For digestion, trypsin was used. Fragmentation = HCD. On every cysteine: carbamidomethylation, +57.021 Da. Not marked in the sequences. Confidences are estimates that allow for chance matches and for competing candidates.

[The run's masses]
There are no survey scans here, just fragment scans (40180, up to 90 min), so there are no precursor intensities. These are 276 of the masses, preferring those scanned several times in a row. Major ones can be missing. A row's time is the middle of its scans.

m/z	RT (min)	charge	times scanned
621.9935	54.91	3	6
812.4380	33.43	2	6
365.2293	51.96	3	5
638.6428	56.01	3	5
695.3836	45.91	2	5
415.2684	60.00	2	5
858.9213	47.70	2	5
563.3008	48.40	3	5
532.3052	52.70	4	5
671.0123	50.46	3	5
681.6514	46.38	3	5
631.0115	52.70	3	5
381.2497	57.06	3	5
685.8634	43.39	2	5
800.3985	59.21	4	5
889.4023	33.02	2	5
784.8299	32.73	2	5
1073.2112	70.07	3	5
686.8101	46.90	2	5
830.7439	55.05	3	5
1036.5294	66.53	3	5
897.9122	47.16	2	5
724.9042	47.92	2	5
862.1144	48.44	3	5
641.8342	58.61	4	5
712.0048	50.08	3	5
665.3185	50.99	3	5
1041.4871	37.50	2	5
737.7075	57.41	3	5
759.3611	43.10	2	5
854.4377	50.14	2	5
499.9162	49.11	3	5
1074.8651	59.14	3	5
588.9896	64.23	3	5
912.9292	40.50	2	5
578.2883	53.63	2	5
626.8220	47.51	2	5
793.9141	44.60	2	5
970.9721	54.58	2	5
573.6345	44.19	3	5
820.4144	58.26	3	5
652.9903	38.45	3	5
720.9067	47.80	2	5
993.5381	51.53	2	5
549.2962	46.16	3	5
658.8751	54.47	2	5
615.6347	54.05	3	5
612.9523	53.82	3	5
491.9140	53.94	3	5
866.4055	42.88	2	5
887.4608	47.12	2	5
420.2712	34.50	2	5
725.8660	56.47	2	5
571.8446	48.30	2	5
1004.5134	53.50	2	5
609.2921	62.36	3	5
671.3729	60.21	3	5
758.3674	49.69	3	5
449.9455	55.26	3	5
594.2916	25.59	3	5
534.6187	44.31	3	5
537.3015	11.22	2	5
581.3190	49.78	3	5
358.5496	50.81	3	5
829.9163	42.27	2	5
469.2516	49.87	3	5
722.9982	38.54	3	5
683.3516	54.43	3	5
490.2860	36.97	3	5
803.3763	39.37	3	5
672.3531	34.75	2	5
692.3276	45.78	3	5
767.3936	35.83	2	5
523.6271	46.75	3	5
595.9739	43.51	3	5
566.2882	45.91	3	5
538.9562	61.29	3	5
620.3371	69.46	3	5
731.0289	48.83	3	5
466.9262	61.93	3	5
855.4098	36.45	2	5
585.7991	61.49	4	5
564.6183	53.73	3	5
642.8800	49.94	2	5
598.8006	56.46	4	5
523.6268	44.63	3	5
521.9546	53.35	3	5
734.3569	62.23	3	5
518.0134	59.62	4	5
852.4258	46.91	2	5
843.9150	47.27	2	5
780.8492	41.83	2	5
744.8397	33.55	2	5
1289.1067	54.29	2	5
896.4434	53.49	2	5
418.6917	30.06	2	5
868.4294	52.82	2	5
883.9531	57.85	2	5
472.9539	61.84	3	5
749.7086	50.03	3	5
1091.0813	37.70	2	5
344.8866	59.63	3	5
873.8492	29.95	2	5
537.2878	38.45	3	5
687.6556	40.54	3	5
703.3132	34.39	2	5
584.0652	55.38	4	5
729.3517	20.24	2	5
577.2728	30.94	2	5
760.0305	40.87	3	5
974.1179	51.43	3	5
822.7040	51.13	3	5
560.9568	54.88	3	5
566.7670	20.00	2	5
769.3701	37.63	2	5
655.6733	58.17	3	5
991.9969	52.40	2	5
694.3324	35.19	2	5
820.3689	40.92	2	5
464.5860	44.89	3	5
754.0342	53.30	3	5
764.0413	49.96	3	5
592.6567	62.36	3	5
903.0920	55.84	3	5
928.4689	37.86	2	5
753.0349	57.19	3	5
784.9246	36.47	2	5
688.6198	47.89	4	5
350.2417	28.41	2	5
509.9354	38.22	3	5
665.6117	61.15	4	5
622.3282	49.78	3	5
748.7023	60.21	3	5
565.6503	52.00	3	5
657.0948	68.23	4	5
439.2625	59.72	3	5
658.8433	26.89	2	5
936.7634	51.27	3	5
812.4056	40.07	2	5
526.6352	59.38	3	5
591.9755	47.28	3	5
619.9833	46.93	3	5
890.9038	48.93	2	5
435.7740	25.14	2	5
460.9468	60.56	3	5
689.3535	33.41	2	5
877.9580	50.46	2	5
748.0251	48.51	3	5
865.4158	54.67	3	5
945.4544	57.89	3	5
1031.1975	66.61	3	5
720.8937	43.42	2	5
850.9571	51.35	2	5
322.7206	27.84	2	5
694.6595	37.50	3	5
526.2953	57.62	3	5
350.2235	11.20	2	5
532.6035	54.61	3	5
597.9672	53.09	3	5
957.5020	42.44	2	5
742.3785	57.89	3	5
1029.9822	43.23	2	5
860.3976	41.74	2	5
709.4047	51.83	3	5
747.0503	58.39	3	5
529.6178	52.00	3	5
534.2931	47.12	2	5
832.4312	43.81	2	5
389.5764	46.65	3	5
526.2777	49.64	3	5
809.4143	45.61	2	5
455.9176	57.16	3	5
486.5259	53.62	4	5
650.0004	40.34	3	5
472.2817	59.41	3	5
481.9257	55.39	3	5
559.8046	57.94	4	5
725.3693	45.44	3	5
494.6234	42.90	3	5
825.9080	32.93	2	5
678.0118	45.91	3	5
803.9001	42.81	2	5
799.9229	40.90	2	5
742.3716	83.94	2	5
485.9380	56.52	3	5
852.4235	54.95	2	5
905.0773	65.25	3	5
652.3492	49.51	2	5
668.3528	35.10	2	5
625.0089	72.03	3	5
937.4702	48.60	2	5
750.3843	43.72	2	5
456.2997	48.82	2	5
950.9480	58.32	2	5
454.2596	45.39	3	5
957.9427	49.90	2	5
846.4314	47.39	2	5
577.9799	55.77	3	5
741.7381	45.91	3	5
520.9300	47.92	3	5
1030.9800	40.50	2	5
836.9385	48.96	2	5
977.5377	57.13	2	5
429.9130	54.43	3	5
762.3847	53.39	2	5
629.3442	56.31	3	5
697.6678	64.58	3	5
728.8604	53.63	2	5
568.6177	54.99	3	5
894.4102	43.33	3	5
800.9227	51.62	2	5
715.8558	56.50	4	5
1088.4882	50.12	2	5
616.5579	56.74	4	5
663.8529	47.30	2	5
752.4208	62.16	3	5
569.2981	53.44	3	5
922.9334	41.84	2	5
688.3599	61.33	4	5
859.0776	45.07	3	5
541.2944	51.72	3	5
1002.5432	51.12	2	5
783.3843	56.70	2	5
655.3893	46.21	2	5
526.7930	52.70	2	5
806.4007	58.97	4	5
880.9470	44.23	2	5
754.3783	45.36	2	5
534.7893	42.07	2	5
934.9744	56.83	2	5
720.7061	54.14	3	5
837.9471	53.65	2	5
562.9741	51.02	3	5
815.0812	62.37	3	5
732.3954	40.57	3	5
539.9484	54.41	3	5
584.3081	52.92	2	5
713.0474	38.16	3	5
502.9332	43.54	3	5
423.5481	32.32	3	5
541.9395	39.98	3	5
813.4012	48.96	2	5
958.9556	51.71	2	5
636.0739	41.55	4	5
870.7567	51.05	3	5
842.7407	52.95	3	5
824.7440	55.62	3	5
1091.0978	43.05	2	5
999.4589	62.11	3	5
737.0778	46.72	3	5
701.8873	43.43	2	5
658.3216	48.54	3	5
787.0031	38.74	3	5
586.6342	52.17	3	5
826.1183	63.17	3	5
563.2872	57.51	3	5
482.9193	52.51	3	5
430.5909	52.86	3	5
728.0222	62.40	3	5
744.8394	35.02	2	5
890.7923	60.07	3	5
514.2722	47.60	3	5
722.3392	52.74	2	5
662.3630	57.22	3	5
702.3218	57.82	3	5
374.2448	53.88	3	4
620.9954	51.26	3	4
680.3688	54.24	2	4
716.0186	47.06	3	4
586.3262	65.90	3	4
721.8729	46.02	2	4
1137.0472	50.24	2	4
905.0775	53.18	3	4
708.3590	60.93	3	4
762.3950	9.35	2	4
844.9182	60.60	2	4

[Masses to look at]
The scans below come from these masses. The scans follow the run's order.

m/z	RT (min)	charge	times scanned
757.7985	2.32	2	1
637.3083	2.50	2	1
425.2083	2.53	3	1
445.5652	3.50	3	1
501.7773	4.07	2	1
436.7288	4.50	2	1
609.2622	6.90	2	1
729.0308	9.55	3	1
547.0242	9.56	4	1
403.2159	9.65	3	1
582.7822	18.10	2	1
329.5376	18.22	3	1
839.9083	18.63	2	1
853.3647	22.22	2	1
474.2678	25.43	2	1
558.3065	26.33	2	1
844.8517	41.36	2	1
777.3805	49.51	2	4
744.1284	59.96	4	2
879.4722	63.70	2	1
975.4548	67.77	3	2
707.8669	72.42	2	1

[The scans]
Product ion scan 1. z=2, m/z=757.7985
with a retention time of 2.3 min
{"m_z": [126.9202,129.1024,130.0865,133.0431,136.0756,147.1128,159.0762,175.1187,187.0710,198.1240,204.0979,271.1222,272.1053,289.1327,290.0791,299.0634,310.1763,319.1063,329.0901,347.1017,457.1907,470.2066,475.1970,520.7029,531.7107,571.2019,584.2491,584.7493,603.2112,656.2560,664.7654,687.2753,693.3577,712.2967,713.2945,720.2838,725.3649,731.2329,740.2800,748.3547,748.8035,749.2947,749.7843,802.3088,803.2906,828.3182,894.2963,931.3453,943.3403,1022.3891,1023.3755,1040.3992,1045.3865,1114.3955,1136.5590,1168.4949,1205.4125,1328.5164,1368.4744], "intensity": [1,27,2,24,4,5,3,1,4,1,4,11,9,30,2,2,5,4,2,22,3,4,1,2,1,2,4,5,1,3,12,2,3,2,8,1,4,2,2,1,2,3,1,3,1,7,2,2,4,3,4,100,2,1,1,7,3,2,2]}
Annotation: y(1) +K (147.1128), y(2) +Y (310.1763), y(3) +C (470.2066), y(4) +N (584.2491), y(5) +E (713.2945), y(6) +D (828.3182), y(7) +D (943.3403), y(8) +P (1040.3992), y(8)^2 (520.7029), y(9) +K (1168.4949), y(9)^2 (584.7493), y(10) +C (1328.5164), y(10)^2 (664.7654), b(2) +GE (187.0710), b(3) +C (347.1017), b(4) +K (475.1970), b(6) +PD (687.2753), b(7) +D (802.3088), b(8) +E (931.3453), b(9) +N (1045.3865), b(10) +C (1205.4125), b(10)^2 (603.2112), b(11) +Y (1368.4744), y(1)-H2O (129.1024), y(1)-NH3 (130.0865), y(8)-H2O (1022.3891), y(8)-NH3 (1023.3755), y(10)-NH3^2 (656.2560), y(11)-H2O^2 (720.2838), b(3)-H2O (329.0901), b(4)-H2O (457.1907), a(2) (159.0762), a(3) (319.1063), internal CK (289.1327), internal EC (290.0791), internal PDDEN (571.2019), internal PDDENC (731.2329), immonium C(cam) (133.0431), immonium Y (136.0756)
Peptide: GECKPDDENCYK - very high, 99%

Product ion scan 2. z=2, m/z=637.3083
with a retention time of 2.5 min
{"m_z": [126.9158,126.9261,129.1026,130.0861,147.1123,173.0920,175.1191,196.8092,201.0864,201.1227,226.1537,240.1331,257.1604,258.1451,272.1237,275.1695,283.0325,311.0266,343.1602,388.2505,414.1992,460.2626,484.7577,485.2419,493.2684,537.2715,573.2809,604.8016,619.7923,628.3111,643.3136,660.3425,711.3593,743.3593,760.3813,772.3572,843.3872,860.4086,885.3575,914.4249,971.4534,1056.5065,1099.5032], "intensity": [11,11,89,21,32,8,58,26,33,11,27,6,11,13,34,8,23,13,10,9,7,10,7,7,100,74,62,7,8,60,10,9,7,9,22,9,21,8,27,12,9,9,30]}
Annotation: y(1) +R (175.1191), y(3) +RE (460.2626), y(5) +AE (660.3425), y(10)^2 (537.2715), b(2) +AE (201.0864), b(3) +A (272.1237), b(4) +A (343.1602), b(5) +A (414.1992), b(6) +A (485.2419), b(11) (1099.5032), y(5)-NH3 (643.3136), y(6)-NH3 (772.3572), y(7)-NH3 (843.3872), y(8)-NH3 (914.4249), y(10)-NH3 (1056.5065), a(2) (173.0920), p-H2O^2 (628.3111)
Peptide: AEAAAAEAERER - very high, 99%

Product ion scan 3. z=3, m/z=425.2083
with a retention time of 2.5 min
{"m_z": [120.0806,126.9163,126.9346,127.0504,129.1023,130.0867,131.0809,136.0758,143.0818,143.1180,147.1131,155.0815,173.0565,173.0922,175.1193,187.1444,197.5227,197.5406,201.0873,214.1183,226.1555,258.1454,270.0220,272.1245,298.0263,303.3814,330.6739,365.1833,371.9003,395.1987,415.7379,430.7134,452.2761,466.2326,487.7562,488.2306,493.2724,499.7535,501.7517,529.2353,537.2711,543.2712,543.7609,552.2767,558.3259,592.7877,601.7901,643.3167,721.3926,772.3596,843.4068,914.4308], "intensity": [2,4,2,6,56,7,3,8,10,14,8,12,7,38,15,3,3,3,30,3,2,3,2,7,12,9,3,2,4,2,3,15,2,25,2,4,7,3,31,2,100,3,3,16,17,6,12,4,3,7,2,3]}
The same neutral mass as scan 2, at another charge and at about the same time. The peaks in common include that scan's b(2), b(3), y(1) and y(10)^2.
Annotation: y(1) +R (175.1193), y(5)^2 (330.6739), y(6)^2 +E (395.1987), y(7)^2 +A (430.7134), y(8)^2 +A (466.2326), y(9)^2 +A (501.7517), y(10)^2 +A (537.2711), y(11)^2 +E (601.7901), b(2) +AE (201.0873), b(3) +A (272.1245), y(5)-NH3 (643.3167), y(6)-NH3 (772.3596), y(8)-NH3 (914.4308), y(11)-H2O^2 (592.7877), a(2) (173.0922), internal AA (143.0818), internal AAA (214.1183)
Peptide: AEAAAAEAERER - very high, 99%

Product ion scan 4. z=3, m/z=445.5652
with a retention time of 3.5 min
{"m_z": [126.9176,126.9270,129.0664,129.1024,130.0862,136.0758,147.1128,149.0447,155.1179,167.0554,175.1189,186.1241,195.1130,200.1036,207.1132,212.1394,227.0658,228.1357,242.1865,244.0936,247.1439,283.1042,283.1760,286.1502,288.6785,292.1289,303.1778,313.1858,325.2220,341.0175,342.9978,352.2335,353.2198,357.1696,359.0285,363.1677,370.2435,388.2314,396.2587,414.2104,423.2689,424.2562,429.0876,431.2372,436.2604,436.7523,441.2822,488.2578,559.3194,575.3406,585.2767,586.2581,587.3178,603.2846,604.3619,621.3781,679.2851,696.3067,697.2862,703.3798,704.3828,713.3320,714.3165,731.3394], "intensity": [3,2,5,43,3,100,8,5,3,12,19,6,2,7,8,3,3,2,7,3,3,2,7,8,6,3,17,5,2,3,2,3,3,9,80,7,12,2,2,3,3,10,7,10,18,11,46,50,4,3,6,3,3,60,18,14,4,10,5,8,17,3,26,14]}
Annotation: y(1) +R (175.1189), y(2) +Q (303.1778), y(3) +Q (431.2372), y(4) +G (488.2578), y(5) +D (603.2846), y(6) +Q (731.3394), b(2) +KL (242.1865), b(3) +Q (370.2435), b(4) +A (441.2822), y(2)-NH3 (286.1502), y(3)-NH3 (414.2104), y(5)-H2O (585.2767), y(5)-NH3 (586.2581), y(6)-H2O (713.3320), y(6)-NH3 (714.3165), y(6)-H2O^2 (357.1696), b(3)-H2O (352.2335), b(3)-NH3 (353.2198), b(4)-H2O (423.2689), b(4)-NH3 (424.2562), b(4)-H2O^2 (212.1394), b(5)-NH3 (587.3178), internal QA (200.1036), internal QD (244.0936), internal YQ (292.1289), internal LQA (313.1858), internal QAY (363.1677), immonium Y (136.0758)
Peptide: KLQAYQDGQQR - very high, 99%

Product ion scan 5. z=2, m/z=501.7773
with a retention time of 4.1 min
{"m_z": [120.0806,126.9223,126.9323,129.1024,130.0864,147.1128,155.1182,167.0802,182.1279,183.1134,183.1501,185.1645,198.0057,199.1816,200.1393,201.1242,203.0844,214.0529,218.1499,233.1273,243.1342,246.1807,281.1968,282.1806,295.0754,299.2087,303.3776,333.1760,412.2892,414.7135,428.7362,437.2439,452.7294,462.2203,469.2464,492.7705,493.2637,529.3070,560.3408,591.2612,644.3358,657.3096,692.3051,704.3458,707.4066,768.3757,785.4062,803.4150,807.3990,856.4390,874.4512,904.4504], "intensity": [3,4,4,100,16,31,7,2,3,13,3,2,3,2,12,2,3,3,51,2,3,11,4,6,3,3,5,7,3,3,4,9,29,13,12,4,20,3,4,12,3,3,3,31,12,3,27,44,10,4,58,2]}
Annotation: y(1) +K (147.1128), y(2) +A (218.1499), y(3) +D (333.1760), y(4) +E (462.2203), y(5) +E (591.2612), y(6) +L (704.3458), y(7) +V (803.4150), y(8) +A (874.4512), b(2) +KA (200.1393), b(3) +V (299.2087), b(4) +L (412.2892), b(7) +EED (785.4062), b(8) +A (856.4390), y(1)-H2O (129.1024), y(1)-NH3 (130.0864), y(2)-NH3 (201.1242), b(2)-H2O (182.1279), b(2)-NH3 (183.1134), b(3)-H2O (281.1968), b(3)-NH3 (282.1806), b(7)-NH3 (768.3757), p-H2O^2 (492.7705), p-NH3^2 (493.2637), internal LE (243.1342)
Peptide: KAVLEEDAK - very high, 99%
Probably co-isolated: VPYDKPER (2+), giving y(4) (529.3070), y(5) (644.3358), y(6) (807.3990), y(7) (904.4504)

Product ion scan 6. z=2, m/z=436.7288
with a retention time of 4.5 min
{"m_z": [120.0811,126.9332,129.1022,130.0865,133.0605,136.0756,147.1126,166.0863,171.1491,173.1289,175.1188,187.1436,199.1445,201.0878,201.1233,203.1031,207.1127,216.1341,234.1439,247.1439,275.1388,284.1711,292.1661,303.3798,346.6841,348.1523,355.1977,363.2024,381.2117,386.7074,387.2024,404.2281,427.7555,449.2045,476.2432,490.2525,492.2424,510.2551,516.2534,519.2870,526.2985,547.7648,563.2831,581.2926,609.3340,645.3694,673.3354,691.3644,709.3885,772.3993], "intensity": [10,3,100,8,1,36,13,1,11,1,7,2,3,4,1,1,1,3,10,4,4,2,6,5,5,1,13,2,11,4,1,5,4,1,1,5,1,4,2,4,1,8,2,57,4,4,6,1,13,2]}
Annotation: y(1) +K (147.1126), y(2) +S (234.1439), y(3) +F (381.2117), y(4) +E (510.2551), y(5) +A (581.2926), y(6) +K (709.3885), y(6)^2 (355.1977), b(2) +YK (292.1661), b(3) +A (363.2024), b(4) +E (492.2424), y(1)-H2O (129.1022), y(1)-NH3 (130.0865), y(2)-H2O (216.1341), y(5)-H2O (563.2831), y(6)-NH3^2 (346.6841), b(2)-NH3 (275.1388), internal AE (201.0878), internal AEF (348.1523), immonium F (120.0811), immonium Y (136.0756)
Peptide: YKAEFSK - very high, 99%

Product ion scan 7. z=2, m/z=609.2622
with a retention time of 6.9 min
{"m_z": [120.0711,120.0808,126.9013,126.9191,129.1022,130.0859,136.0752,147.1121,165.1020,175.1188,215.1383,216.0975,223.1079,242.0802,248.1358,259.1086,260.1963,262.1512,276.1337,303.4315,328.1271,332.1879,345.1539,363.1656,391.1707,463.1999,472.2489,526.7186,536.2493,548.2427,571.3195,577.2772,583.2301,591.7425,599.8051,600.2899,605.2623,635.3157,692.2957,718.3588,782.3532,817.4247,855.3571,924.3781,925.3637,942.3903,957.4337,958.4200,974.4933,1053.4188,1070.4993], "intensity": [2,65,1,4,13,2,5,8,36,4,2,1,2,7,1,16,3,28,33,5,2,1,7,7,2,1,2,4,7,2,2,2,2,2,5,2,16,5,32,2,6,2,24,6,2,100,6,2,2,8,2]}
Annotation: y(1) +R (175.1188), y(2) +S (262.1512), y(5) +GND (548.2427), y(6) +G (605.2623), y(7) +S (692.2957), y(8) +Y (855.3571), y(9) +S (942.3903), b(2) +FQ (276.1337), b(3) +S (363.1656), y(9)-H2O (924.3781), y(9)-NH3 (925.3637), y(10)-NH3 (1053.4188), y(10)-H2O^2 (526.7186), b(2)-NH3 (259.1086), b(3)-H2O (345.1539), a(2) (248.1358), internal QS (216.0975), immonium F (120.0808), immonium Y (136.0752)
Peptide: FQSYSGGNDSR - very high, 99%

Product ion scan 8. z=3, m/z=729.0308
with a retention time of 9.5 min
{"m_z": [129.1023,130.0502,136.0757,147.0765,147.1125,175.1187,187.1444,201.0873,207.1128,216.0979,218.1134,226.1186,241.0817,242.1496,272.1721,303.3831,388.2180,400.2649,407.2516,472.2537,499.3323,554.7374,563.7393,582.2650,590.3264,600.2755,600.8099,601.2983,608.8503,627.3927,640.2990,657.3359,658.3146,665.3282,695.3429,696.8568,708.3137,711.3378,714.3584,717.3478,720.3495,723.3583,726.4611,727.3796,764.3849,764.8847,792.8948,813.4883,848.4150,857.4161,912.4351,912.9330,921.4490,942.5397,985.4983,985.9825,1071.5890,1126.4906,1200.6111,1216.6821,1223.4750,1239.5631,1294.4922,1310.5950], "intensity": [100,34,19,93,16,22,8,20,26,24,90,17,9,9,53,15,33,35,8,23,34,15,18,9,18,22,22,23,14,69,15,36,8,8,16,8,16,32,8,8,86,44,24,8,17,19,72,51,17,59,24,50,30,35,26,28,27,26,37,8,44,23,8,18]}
Annotation: y(1) +R (175.1187), y(2) +P (272.1721), y(3) +K (400.2649), y(4) +V (499.3323), y(5) +Q (627.3927), y(6) +V (726.4611), y(7) +S (813.4883), y(7)^2 (407.2516), y(8) +E (942.5397), y(9) +E (1071.5890), y(10) +E (1200.6111), y(10)^2 (600.8099), y(11)^2 +E (665.3282), y(13)^2 +PT (764.3849), y(14)^2 +G (792.8948), y(15)^2 +E (857.4161), y(16)^2 +Q (921.4490), y(17)^2 +K (985.4983), y(17)^3 (657.3359), y(18)^3 +N (695.3429), b(2) +TN (216.0979), b(4) +KQ (472.2537), b(5) +E (601.2983), b(6) +G (658.3146), y(15)-H2O^2 (848.4150), y(16)-H2O^2 (912.4351), y(16)-NH3^2 (912.9330), b(6)-H2O (640.2990), p-NH3^3 (723.3583), y(13)^2 13C (764.8847)
Peptide: TNKQEGPTEEEESVQVKPR - very high, 99%

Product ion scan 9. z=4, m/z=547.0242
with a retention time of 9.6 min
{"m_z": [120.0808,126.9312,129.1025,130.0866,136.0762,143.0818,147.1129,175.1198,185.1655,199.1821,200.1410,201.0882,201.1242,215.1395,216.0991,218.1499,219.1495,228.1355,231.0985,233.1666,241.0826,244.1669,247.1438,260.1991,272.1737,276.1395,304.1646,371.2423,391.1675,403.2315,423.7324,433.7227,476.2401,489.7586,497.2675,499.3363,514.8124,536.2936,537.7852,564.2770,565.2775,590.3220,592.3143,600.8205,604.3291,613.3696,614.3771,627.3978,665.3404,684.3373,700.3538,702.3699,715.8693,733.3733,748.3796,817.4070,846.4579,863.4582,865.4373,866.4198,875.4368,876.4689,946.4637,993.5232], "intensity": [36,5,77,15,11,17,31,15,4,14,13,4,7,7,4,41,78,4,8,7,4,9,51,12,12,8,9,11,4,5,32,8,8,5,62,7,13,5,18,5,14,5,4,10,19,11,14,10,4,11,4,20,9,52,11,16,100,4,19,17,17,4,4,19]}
The same neutral mass as scan 8, in a different charge state and at about the same time. Shared peaks include scan 8's b(2), y(1), y(2), y(4), y(5), y(10)^2 and y(11)^2.
Annotation: y(1) +R (175.1198), y(2) +P (272.1737), y(4) +VK (499.3363), y(5) +Q (627.3978), y(9)^2 (536.2936), y(10)^2 +E (600.8205), y(11)^2 +E (665.3404), y(12)^2 +T (715.8693), b(2) +TN (216.0991)
Peptide: TNKQEGPTEEEESVQVKPR - high, 90%

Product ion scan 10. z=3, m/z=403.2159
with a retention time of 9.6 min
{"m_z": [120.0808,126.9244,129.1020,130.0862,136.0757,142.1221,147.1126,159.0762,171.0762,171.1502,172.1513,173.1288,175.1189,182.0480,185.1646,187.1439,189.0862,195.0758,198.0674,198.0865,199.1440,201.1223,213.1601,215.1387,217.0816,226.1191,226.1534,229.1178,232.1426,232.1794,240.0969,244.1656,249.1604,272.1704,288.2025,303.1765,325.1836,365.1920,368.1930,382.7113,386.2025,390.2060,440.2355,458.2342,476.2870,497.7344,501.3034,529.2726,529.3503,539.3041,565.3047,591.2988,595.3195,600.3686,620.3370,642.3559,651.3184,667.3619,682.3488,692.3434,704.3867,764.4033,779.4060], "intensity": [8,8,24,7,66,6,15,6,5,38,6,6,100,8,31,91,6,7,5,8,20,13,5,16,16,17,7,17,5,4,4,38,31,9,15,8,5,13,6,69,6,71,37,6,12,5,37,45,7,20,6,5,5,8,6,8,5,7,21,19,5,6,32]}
Annotation: none
Peptide: unknown

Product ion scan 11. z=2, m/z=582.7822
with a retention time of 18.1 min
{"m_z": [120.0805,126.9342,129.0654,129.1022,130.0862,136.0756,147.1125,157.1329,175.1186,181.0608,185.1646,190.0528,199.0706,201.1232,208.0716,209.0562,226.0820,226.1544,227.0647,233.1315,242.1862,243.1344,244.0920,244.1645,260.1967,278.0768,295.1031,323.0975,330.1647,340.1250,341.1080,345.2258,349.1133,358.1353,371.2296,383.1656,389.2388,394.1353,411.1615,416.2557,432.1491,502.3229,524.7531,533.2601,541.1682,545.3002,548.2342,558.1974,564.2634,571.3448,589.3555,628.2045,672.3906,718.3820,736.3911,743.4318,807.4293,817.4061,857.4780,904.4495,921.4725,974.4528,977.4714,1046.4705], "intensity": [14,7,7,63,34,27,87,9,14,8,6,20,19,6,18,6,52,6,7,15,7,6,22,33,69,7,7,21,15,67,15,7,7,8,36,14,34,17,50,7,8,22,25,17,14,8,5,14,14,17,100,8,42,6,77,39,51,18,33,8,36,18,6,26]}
Annotation: y(1) +K (147.1125), y(2) +L (260.1967), y(3) +E (389.2388), y(4) +L (502.3229), y(5) +S (589.3555), y(6) +M[+15.9949] (736.3911), y(7) +A (807.4293), y(8) +N (921.4725), b(2) +EN (244.0920), b(3) +N (358.1353), y(1)-H2O (129.1022), y(1)-NH3 (130.0862), y(2)-H2O (242.1862), y(3)-H2O (371.2296), y(5)-H2O (571.3448), y(6)-CH4SO (672.3906), y(6)-H2O (718.3820), y(7)-CH4SO (743.4318), y(8)-CH4SO (857.4780), y(8)-NH3 (904.4495), b(2)-H2O (226.0820), b(2)-NH3 (227.0647), b(3)-H2O (340.1250), b(3)-NH3 (341.1080), b(4)-H2O (411.1615), b(5)-H2O (558.1974), internal SL (201.1232), internal LE (243.1344), internal SLE (330.1647)
Peptide: ENNAM[+15.9949]SLELK - very high, 99%

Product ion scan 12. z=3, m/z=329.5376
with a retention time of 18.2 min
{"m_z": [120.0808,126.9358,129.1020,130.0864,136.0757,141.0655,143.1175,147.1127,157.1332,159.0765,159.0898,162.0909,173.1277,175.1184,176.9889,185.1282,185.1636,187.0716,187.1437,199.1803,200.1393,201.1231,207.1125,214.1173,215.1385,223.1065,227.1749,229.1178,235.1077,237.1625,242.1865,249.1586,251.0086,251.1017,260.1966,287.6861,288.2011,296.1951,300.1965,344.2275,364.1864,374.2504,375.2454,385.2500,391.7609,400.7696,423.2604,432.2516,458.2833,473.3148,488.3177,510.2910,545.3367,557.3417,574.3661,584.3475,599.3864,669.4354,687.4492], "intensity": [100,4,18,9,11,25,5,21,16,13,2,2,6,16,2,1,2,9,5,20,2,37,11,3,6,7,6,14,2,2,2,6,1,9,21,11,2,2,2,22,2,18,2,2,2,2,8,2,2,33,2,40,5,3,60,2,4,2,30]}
Annotation: y(1) +R (175.1184), y(3) +AK (374.2504), y(4) +V (473.3148), y(4)^2 (237.1625), y(5) +T (574.3661), y(5)^2 (287.6861), y(6) +L (687.4492), y(6)^2 (344.2275), y(7)^2 +I (400.7696), y(8)^2 +D (458.2833), b(2) +AD (187.0716), y(5)-NH3 (557.3417), y(6)-H2O (669.4354), y(7)-H2O^2 (391.7609), a(2) (159.0765)
Peptide: ADILTVAKR - very high, 99%

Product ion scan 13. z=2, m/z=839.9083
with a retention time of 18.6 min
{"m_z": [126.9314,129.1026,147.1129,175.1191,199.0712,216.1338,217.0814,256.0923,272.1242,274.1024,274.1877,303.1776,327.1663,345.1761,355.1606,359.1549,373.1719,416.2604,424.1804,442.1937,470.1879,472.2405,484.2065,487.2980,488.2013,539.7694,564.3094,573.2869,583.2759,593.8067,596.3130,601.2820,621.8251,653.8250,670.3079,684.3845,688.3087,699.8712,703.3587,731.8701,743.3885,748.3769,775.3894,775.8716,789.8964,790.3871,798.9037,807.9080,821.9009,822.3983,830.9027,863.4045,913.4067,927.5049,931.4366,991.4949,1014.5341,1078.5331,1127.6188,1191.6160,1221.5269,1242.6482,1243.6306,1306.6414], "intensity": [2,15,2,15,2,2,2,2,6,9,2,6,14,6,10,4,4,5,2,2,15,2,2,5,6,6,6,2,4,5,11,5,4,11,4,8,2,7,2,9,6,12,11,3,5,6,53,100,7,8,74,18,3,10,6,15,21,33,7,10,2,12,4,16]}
Annotation: y(1) +R (175.1191), y(2) +Q (303.1776), y(3) +L (416.2604), y(4) +A (487.2980), y(6) +NM[+15.9949] (748.3769), y(7) +D (863.4045), y(8) +K (991.4949), y(9) +S (1078.5331), y(9)^2 (539.7694), y(10) +L (1191.6160), y(10)^2 (596.3130), y(11) +D (1306.6414), y(11)^2 (653.8250), y(12)^2 +V (703.3587), y(13)^2 +G (731.8701), y(14)^2 +S (775.3894), b(2) +ES (217.0814), b(3) +G (274.1024), b(4) +V (373.1719), b(5) +D (488.2013), b(6) +L (601.2820), b(7) +S (688.3087), b(9) +KD (931.4366), y(8)-CH4SO (927.5049), y(9)-CH4SO (1014.5341), y(10)-CH4SO (1127.6188), y(10)-CH4SO^2 (564.3094), y(11)-CH4SO (1242.6482), y(11)-CH4SO^2 (621.8251), y(13)-CH4SO^2 (699.8712), y(14)-CH4SO^2 (743.3885), b(2)-H2O (199.0712), b(3)-H2O (256.0923), b(4)-H2O (355.1606), b(5)-H2O (470.1879), b(6)-H2O (583.2759), b(7)-H2O (670.3079), a(4) (345.1761), a(6) (573.2869), p-CH4SO^2 (807.9080), p-H2O^2 (830.9027), internal SK (216.1338), internal GVD (272.1242), internal SGVD (359.1549)
Peptide: ESGVDLSKDNM[+15.9949]ALQR - very high, 99%

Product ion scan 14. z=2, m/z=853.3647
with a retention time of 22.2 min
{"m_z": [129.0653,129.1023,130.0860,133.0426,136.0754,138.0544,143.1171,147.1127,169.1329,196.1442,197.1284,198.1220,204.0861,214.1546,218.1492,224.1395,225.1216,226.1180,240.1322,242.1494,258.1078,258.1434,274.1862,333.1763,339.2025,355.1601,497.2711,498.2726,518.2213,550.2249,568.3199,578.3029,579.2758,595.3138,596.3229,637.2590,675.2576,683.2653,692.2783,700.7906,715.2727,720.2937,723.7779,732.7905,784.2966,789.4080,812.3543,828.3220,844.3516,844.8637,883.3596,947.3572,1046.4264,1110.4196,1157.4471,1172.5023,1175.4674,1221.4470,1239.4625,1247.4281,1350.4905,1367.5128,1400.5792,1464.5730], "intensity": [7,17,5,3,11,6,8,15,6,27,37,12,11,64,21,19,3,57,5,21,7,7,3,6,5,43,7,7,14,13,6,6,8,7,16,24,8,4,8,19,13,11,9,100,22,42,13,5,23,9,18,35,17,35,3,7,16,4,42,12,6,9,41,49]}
Annotation: y(1) +K (147.1127), y(2) +A (218.1492), y(3) +D (333.1763), y(5) +GC (550.2249), y(6) +S (637.2590), y(7) +M[+15.9949] (784.2966), y(8) +Y (947.3572), y(9) +Y (1110.4196), y(10) +E (1239.4625), y(11) +Q (1367.5128), y(12) +P (1464.5730), y(12)^2 (732.7905), b(2) +QL (242.1494), b(3) +P (339.2025), y(1)-H2O (129.1023), y(1)-NH3 (130.0860), y(7)-CH4SO (720.2937), y(8)-CH4SO (883.3596), y(9)-CH4SO (1046.4264), y(10)-CH4SO (1175.4674), y(10)-H2O (1221.4470), y(11)-NH3 (1350.4905), y(11)-H2O^2 (675.2576), y(12)-CH4SO (1400.5792), y(12)-CH4SO^2 (700.7906), y(12)-H2O^2 (723.7779), b(2)-H2O (224.1395), b(2)-NH3 (225.1216), b(5)-NH3 (579.2758), a(2) (214.1546), p-H2O^2 (844.3516), internal PQ-CO (198.1220), internal PQ (226.1180), internal QE (258.1078), internal PQE (355.1601), internal PQEY (518.2213), internal PQEYYM[+15.9949] (828.3220), immonium C(cam) (133.0426), immonium Y (136.0754)
Peptide: QLPQEYYM[+15.9949]SGCDAK - very high, 99%

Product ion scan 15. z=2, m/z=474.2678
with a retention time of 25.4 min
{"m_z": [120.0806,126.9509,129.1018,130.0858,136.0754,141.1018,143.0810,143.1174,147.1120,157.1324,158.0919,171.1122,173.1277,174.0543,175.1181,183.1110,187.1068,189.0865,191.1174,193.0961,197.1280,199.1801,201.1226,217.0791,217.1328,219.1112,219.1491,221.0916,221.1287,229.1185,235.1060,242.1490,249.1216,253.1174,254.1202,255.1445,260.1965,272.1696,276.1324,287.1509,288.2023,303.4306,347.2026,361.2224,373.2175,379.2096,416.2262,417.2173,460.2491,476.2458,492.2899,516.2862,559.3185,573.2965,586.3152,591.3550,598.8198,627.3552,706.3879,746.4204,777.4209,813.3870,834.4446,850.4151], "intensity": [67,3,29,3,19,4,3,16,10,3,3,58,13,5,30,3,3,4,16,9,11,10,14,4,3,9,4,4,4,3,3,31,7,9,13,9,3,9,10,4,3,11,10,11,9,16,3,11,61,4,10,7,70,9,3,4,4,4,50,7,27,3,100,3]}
Annotation: y(1) +R (175.1181), y(2) +P (272.1696), y(3) +T (373.2175), y(4) +S (460.2491), y(5) +V (559.3185), y(6) +F (706.3879), y(7) +A (777.4209), y(8) +G (834.4446), b(2) +IG (171.1122), b(3) +A (242.1490), y(1)-NH3 (158.0919), y(2)-NH3 (255.1445), a(2) (143.1174), internal VS (187.1068), internal ST (189.0865), internal AF-CO (191.1174), internal AF (219.1112), internal GAF (276.1324), immonium F (120.0806)
Peptide: IGAFVSTPR - very high, 99%

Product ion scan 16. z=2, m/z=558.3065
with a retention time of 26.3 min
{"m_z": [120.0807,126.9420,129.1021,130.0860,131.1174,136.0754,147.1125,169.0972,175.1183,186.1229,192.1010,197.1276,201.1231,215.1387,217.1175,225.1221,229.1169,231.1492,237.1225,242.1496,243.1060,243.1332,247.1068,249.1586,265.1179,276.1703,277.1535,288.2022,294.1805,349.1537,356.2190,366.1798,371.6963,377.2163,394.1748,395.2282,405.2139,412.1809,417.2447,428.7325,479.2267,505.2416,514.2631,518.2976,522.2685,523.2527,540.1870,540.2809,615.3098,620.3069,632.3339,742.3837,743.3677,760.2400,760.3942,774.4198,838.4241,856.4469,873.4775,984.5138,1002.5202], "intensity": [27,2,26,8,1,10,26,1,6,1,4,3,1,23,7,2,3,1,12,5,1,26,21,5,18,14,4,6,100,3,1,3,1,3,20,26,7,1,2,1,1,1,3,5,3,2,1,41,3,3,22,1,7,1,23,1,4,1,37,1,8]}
Annotation: y(1) +R (175.1183), y(2) +L (288.2022), y(3) +E (417.2447), y(4) +T (518.2976), y(5) +N (632.3339), y(6) +Q (760.3942), y(7) +L (873.4775), y(8) +E (1002.5202), b(2) +LE (243.1332), b(3) +L (356.2190), y(5)-NH3 (615.3098), y(6)-H2O (742.3837), y(6)-NH3 (743.3677), y(6)-H2O^2 (371.6963), y(7)-NH3 (856.4469), y(7)-NH3^2 (428.7325), y(8)-H2O (984.5138), b(2)-H2O (225.1221), a(2) (215.1387)
Peptide: LELQNTELR - very high, 99%

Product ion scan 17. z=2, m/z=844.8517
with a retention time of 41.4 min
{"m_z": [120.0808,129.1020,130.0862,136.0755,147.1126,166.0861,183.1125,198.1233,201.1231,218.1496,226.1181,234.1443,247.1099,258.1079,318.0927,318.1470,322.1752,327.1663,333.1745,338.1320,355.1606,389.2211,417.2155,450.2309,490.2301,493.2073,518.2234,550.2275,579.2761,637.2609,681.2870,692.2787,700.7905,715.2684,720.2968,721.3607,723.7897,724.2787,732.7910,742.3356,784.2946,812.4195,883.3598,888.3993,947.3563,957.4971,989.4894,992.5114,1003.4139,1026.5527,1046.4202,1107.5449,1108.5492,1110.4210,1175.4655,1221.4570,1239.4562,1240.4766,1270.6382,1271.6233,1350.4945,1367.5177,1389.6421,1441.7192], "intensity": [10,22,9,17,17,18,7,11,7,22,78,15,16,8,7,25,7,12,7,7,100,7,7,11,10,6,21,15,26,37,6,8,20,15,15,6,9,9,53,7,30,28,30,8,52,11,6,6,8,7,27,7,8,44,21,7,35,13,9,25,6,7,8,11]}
Compared with scan 14, this peptide measures about 17.03 Da lighter. Recurring here: scan 14's y(5), y(6), y(7), y(8), y(9), y(10), y(11) and y(12)^2. Moved by the same mass: that scan's b(3) to 322.1752.
Annotation: y(1) +K (147.1126), y(2) +A (218.1496), y(3) +D (333.1745), y(4) +C (493.2073), y(5) +G (550.2275), y(6) +S (637.2609), y(7) +M[+15.9949] (784.2946), y(8) +Y (947.3563), y(9) +Y (1110.4210), y(10) +E (1239.4562), y(11) +Q (1367.5177), y(12)^2 +P (732.7910), b(3) +[-17.0265]-QLP (322.1752), b(4) +Q (450.2309), b(5) +E (579.2761), b(6) +Y (742.3356), y(1)-H2O (129.1020), y(1)-NH3 (130.0862), y(2)-NH3 (201.1231), y(7)-CH4SO (720.2968), y(8)-CH4SO (883.3598), y(9)-CH4SO (1046.4202), y(10)-CH4SO (1175.4655), y(10)-H2O (1221.4570), y(11)-NH3 (1350.4945), y(12)-CH4SO^2 (700.7905), y(12)-H2O^2 (723.7897), y(12)-NH3^2 (724.2787), internal PQE (355.1606), internal PQEY (518.2234), internal PQEYY (681.2870), immonium Y (136.0755)
Peptide: [-17.0265]-QLPQEYYM[+15.9949]SGCDAK - very high, 99%

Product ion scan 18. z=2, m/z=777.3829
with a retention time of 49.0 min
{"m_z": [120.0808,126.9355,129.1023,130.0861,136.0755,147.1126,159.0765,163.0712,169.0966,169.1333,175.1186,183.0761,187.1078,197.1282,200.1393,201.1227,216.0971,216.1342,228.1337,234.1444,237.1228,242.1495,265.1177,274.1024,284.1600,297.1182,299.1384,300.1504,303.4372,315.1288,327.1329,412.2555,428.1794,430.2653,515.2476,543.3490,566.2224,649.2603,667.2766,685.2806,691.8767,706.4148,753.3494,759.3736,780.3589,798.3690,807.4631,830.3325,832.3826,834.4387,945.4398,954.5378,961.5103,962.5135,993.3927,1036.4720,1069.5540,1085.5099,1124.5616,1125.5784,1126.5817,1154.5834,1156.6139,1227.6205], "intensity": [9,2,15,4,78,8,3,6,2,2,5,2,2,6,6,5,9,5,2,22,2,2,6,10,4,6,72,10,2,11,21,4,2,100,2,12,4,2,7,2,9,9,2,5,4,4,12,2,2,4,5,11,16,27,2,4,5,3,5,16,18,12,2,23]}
Annotation: y(1) +K (147.1126), y(2) +S (234.1444), y(4) +PV (430.2653), y(5) +I (543.3490), y(6) +Y (706.4148), y(7) +T (807.4631), y(8) +F (954.5378), y(9) +D (1069.5540), y(10) +G (1126.5817), y(11) +T (1227.6205), b(2) +YY (327.1329), b(3) +T (428.1794), y(1)-H2O (129.1023), y(1)-NH3 (130.0861), y(2)-H2O (216.1342), y(4)-H2O (412.2555), b(7)-H2O (830.3325), b(8)-H2O (993.3927), a(2) (299.1384), internal TG (159.0765), internal VS-H2O (169.0966), internal PV-CO (169.1333), internal VS (187.1078), internal PV (197.1282), internal YT-CO (237.1228), internal YT (265.1177), internal TGD (274.1024), internal PVS (284.1600), immonium F (120.0808), immonium Y (136.0755)
Peptide: YYTGDFTYIPVSK - very high, 99%

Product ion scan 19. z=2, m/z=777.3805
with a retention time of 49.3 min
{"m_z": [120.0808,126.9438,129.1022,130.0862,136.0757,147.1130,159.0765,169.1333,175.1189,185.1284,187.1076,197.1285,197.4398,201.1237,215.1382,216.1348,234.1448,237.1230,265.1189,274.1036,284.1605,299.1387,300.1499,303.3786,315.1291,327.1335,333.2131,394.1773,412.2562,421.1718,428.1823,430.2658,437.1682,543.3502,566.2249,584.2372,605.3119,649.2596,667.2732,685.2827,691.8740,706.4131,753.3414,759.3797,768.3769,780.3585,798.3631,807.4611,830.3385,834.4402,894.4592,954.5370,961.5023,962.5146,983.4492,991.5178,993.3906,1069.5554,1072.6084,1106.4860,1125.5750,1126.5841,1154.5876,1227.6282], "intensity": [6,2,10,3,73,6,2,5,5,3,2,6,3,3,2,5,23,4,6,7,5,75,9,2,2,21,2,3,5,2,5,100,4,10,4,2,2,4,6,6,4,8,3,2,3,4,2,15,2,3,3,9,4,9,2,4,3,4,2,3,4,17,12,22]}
The same precursor as scan 18 and at about the same time. Recurring here: scan 18's y(4), y(5), y(6), y(7), y(8), y(9), y(10) and y(11).
Annotation: y(1) +K (147.1130), y(2) +S (234.1448), y(3) +V (333.2131), y(4) +P (430.2658), y(5) +I (543.3502), y(6) +Y (706.4131), y(7) +T (807.4611), y(8) +F (954.5370), y(9) +D (1069.5554), y(10) +G (1126.5841), y(11) +T (1227.6282), b(2) +YY (327.1335), b(3) +T (428.1823), y(1)-H2O (129.1022), y(1)-NH3 (130.0862), y(2)-H2O (216.1348), y(4)-H2O (412.2562), y(11)-H2O^2 (605.3119), b(7)-H2O (830.3385), b(8)-H2O (993.3906), b(9)-H2O (1106.4860), a(2) (299.1387), p-H2O^2 (768.3769), internal TG (159.0765), internal PV-CO (169.1333), internal VS (187.1076), internal PV (197.1285), internal YT-CO (237.1230), internal YT (265.1189), internal TGD (274.1036), internal PVS (284.1605), internal TGDF (421.1718), internal YTGD (437.1682), immonium F (120.0808), immonium Y (136.0757)
Peptide: YYTGDFTYIPVSK - very high, 99%

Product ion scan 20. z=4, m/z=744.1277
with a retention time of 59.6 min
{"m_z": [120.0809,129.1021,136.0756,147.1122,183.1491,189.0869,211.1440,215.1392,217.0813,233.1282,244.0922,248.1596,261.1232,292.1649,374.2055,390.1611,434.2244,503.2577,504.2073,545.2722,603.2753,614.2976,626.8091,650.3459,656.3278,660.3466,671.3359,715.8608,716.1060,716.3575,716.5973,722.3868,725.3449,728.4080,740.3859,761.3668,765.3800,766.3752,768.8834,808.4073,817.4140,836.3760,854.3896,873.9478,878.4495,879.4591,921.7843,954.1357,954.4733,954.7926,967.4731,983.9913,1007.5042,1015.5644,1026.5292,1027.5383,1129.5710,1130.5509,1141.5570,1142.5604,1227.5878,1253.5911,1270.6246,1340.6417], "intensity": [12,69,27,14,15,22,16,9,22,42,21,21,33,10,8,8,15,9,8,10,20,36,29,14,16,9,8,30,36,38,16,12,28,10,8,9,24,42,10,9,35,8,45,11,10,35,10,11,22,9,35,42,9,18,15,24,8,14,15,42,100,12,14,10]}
Annotation: y(1) +K (147.1122), y(2) +T (248.1596), y(4) +GE (434.2244), y(6) +YQ (725.3449), y(7) +E (854.3896), y(8) +I (967.4731), y(10) +PY (1227.5878), y(10)^2 (614.2976), y(17)^2 (983.9913), y(17)^3 (656.3278), y(19)^2 +YK (1129.5710), y(23)^3 (921.7843), y(24)^3 +P (954.1357), b(2) +IP (211.1440), b(3) +Y (374.2055), b(6) +ENV (716.3575), b(8) +YK (1007.5042), b(14)^2 (817.4140), b(14)^3 (545.2722), b(15)^2 +L (873.9478), b(21)^2 (1270.6246), y(1)-H2O (129.1021), y(7)-H2O (836.3760), b(14)-H2O^2 (808.4073), a(2) (183.1491), internal TD-CO (189.0869), internal TD (217.0813), internal PY-CO (233.1282), internal EN (244.0922), internal PY (261.1232), internal YK (292.1649), internal PYEN (504.2073), internal PYENV (603.2753), immonium Y (136.0756), y(24)^3 13C (954.4733)
Peptide: IPYENVYKPGTDQKLPYIEYQGETK - very high, 99%

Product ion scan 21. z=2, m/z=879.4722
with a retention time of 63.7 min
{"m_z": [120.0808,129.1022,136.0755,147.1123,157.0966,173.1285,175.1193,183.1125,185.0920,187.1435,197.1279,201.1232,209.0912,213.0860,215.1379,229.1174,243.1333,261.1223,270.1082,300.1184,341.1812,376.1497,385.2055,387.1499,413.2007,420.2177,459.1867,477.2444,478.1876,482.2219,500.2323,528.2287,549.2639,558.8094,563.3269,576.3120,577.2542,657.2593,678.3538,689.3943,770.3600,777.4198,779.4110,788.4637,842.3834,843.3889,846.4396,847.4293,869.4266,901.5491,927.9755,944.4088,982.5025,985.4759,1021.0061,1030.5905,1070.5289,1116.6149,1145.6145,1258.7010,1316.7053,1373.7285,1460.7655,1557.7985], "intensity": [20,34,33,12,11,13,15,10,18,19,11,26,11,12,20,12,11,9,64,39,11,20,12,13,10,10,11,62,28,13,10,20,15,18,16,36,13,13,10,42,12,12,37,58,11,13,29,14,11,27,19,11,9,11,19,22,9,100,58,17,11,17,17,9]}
Annotation: y(1) +R (175.1193), y(4) +GST (420.2177), y(5) +G (477.2444), y(6) +V (576.3120), y(7) +L (689.3943), y(8) +V (788.4637), y(9) +I (901.5491), y(10) +E (1030.5905), y(11) +D (1145.6145), y(12) +I (1258.7010), y(13) +D (1373.7285), y(14) +S (1460.7655), y(15) +P (1557.7985), y(15)^2 (779.4110), b(2) +LS (201.1232), b(4) +PS (385.2055), b(5) +D (500.2323), y(13)-H2O^2 (678.3538), b(2)-H2O (183.1125), b(5)-H2O (482.2219), a(2) (173.1285), internal PSD (300.1184), internal SPSD (387.1499), internal PSDI (413.2007), internal PSDID (528.2287)
Peptide: LSPSDIDEIVLVGGSTR - very high, 99%

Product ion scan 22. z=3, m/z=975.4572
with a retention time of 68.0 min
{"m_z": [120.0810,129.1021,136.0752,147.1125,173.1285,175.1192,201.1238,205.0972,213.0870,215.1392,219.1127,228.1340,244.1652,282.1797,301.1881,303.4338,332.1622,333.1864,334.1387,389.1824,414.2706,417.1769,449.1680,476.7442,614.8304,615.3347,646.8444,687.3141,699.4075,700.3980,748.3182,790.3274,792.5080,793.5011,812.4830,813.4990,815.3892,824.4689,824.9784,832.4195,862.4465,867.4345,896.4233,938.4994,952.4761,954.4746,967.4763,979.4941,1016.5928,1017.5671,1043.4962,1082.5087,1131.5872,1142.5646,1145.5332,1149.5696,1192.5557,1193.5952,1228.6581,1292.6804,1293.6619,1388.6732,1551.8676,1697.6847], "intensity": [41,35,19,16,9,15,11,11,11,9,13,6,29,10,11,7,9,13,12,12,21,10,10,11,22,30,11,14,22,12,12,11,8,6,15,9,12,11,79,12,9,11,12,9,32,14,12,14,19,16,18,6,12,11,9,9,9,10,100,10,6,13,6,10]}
Annotation: y(1) +K (147.1125), y(2) +P (244.1652), y(3) +G (301.1881), y(4) +I (414.2706), y(7) +GLD (699.4075), y(8) +L (812.4830), y(10) +GF (1016.5928), y(11) +D (1131.5872), y(12) +P (1228.6581), y(12)^2 (614.8304), y(19)^2 (967.4763), b(2) +FG (205.0972), b(3) +E (334.1387), b(4) +D (449.1680), b(7) +GEI (748.3182), y(1)-H2O (129.1021), b(15)-H2O^2 (790.3274), internal PDGF (417.1769), immonium F (120.0810), y(12)^2 13C (615.3347)
Peptide: FGEDGEIKDGDM[+15.9949]ETGVPDGFLGLDIGPK - very high, 99%

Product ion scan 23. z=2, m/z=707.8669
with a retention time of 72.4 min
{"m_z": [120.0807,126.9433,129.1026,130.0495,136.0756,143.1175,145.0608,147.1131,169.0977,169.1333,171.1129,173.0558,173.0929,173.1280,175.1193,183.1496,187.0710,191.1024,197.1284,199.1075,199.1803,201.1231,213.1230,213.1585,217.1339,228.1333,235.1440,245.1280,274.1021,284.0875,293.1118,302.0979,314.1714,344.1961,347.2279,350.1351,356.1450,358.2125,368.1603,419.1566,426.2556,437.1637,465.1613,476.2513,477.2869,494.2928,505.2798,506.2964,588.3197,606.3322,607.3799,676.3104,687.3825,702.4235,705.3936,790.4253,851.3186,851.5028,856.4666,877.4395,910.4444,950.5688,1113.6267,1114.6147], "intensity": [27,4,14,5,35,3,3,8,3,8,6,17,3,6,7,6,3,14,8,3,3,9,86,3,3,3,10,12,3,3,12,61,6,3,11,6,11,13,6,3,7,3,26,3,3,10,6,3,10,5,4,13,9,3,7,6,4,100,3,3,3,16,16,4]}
Annotation: y(1) +K (147.1131), y(3) +TV (347.2279), y(4) +F (494.2928), y(5) +L (607.3799), y(7) +PF (851.5028), y(7)^2 (426.2556), y(8) +V (950.5688), y(9) +Y (1113.6267), b(2) +DG (173.0558), b(3) +E (302.0979), b(4) +Y (465.1613), y(1)-H2O (129.1026), b(3)-H2O (284.0875), a(2) (145.0608), a(3) (274.1021), a(4) (437.1637), internal VP-CO (169.1333), internal TV-CO (173.1280), internal GE (187.0710), internal VP (197.1284), internal TV (201.1231), internal PF-CO (217.1339), internal PF (245.1280), internal EY (293.1118), internal VPF (344.1961), internal GEY (350.1351), internal PFL (358.2125), internal PFLF (505.2798), internal PFLFT (606.3322), internal PFLFTV (705.3936), immonium F (120.0807), immonium Y (136.0756)
Peptide: DGEYVPFLFTVK - very high, 99%

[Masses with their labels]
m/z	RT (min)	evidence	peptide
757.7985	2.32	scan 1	GECKPDDENCYK
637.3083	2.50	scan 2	AEAAAAEAERER
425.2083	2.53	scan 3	AEAAAAEAERER
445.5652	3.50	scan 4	KLQAYQDGQQR
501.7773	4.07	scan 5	KAVLEEDAK
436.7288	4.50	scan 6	YKAEFSK
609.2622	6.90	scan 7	FQSYSGGNDSR
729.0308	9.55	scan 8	TNKQEGPTEEEESVQVKPR
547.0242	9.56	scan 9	TNKQEGPTEEEESVQVKPR
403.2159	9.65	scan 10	unlabelled
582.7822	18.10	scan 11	ENNAM[+15.9949]SLELK
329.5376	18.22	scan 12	ADILTVAKR
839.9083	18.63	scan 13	ESGVDLSKDNM[+15.9949]ALQR
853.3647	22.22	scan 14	QLPQEYYM[+15.9949]SGCDAK
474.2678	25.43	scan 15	IGAFVSTPR
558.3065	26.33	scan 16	LELQNTELR
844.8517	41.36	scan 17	[-17.0265]-QLPQEYYM[+15.9949]SGCDAK
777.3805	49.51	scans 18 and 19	YYTGDFTYIPVSK
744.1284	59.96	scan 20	IPYENVYKPGTDQKLPYIEYQGETK
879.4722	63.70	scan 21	LSPSDIDEIVLVGGSTR
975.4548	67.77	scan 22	FGEDGEIKDGDM[+15.9949]ETGVPDGFLGLDIGPK
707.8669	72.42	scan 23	DGEYVPFLFTVK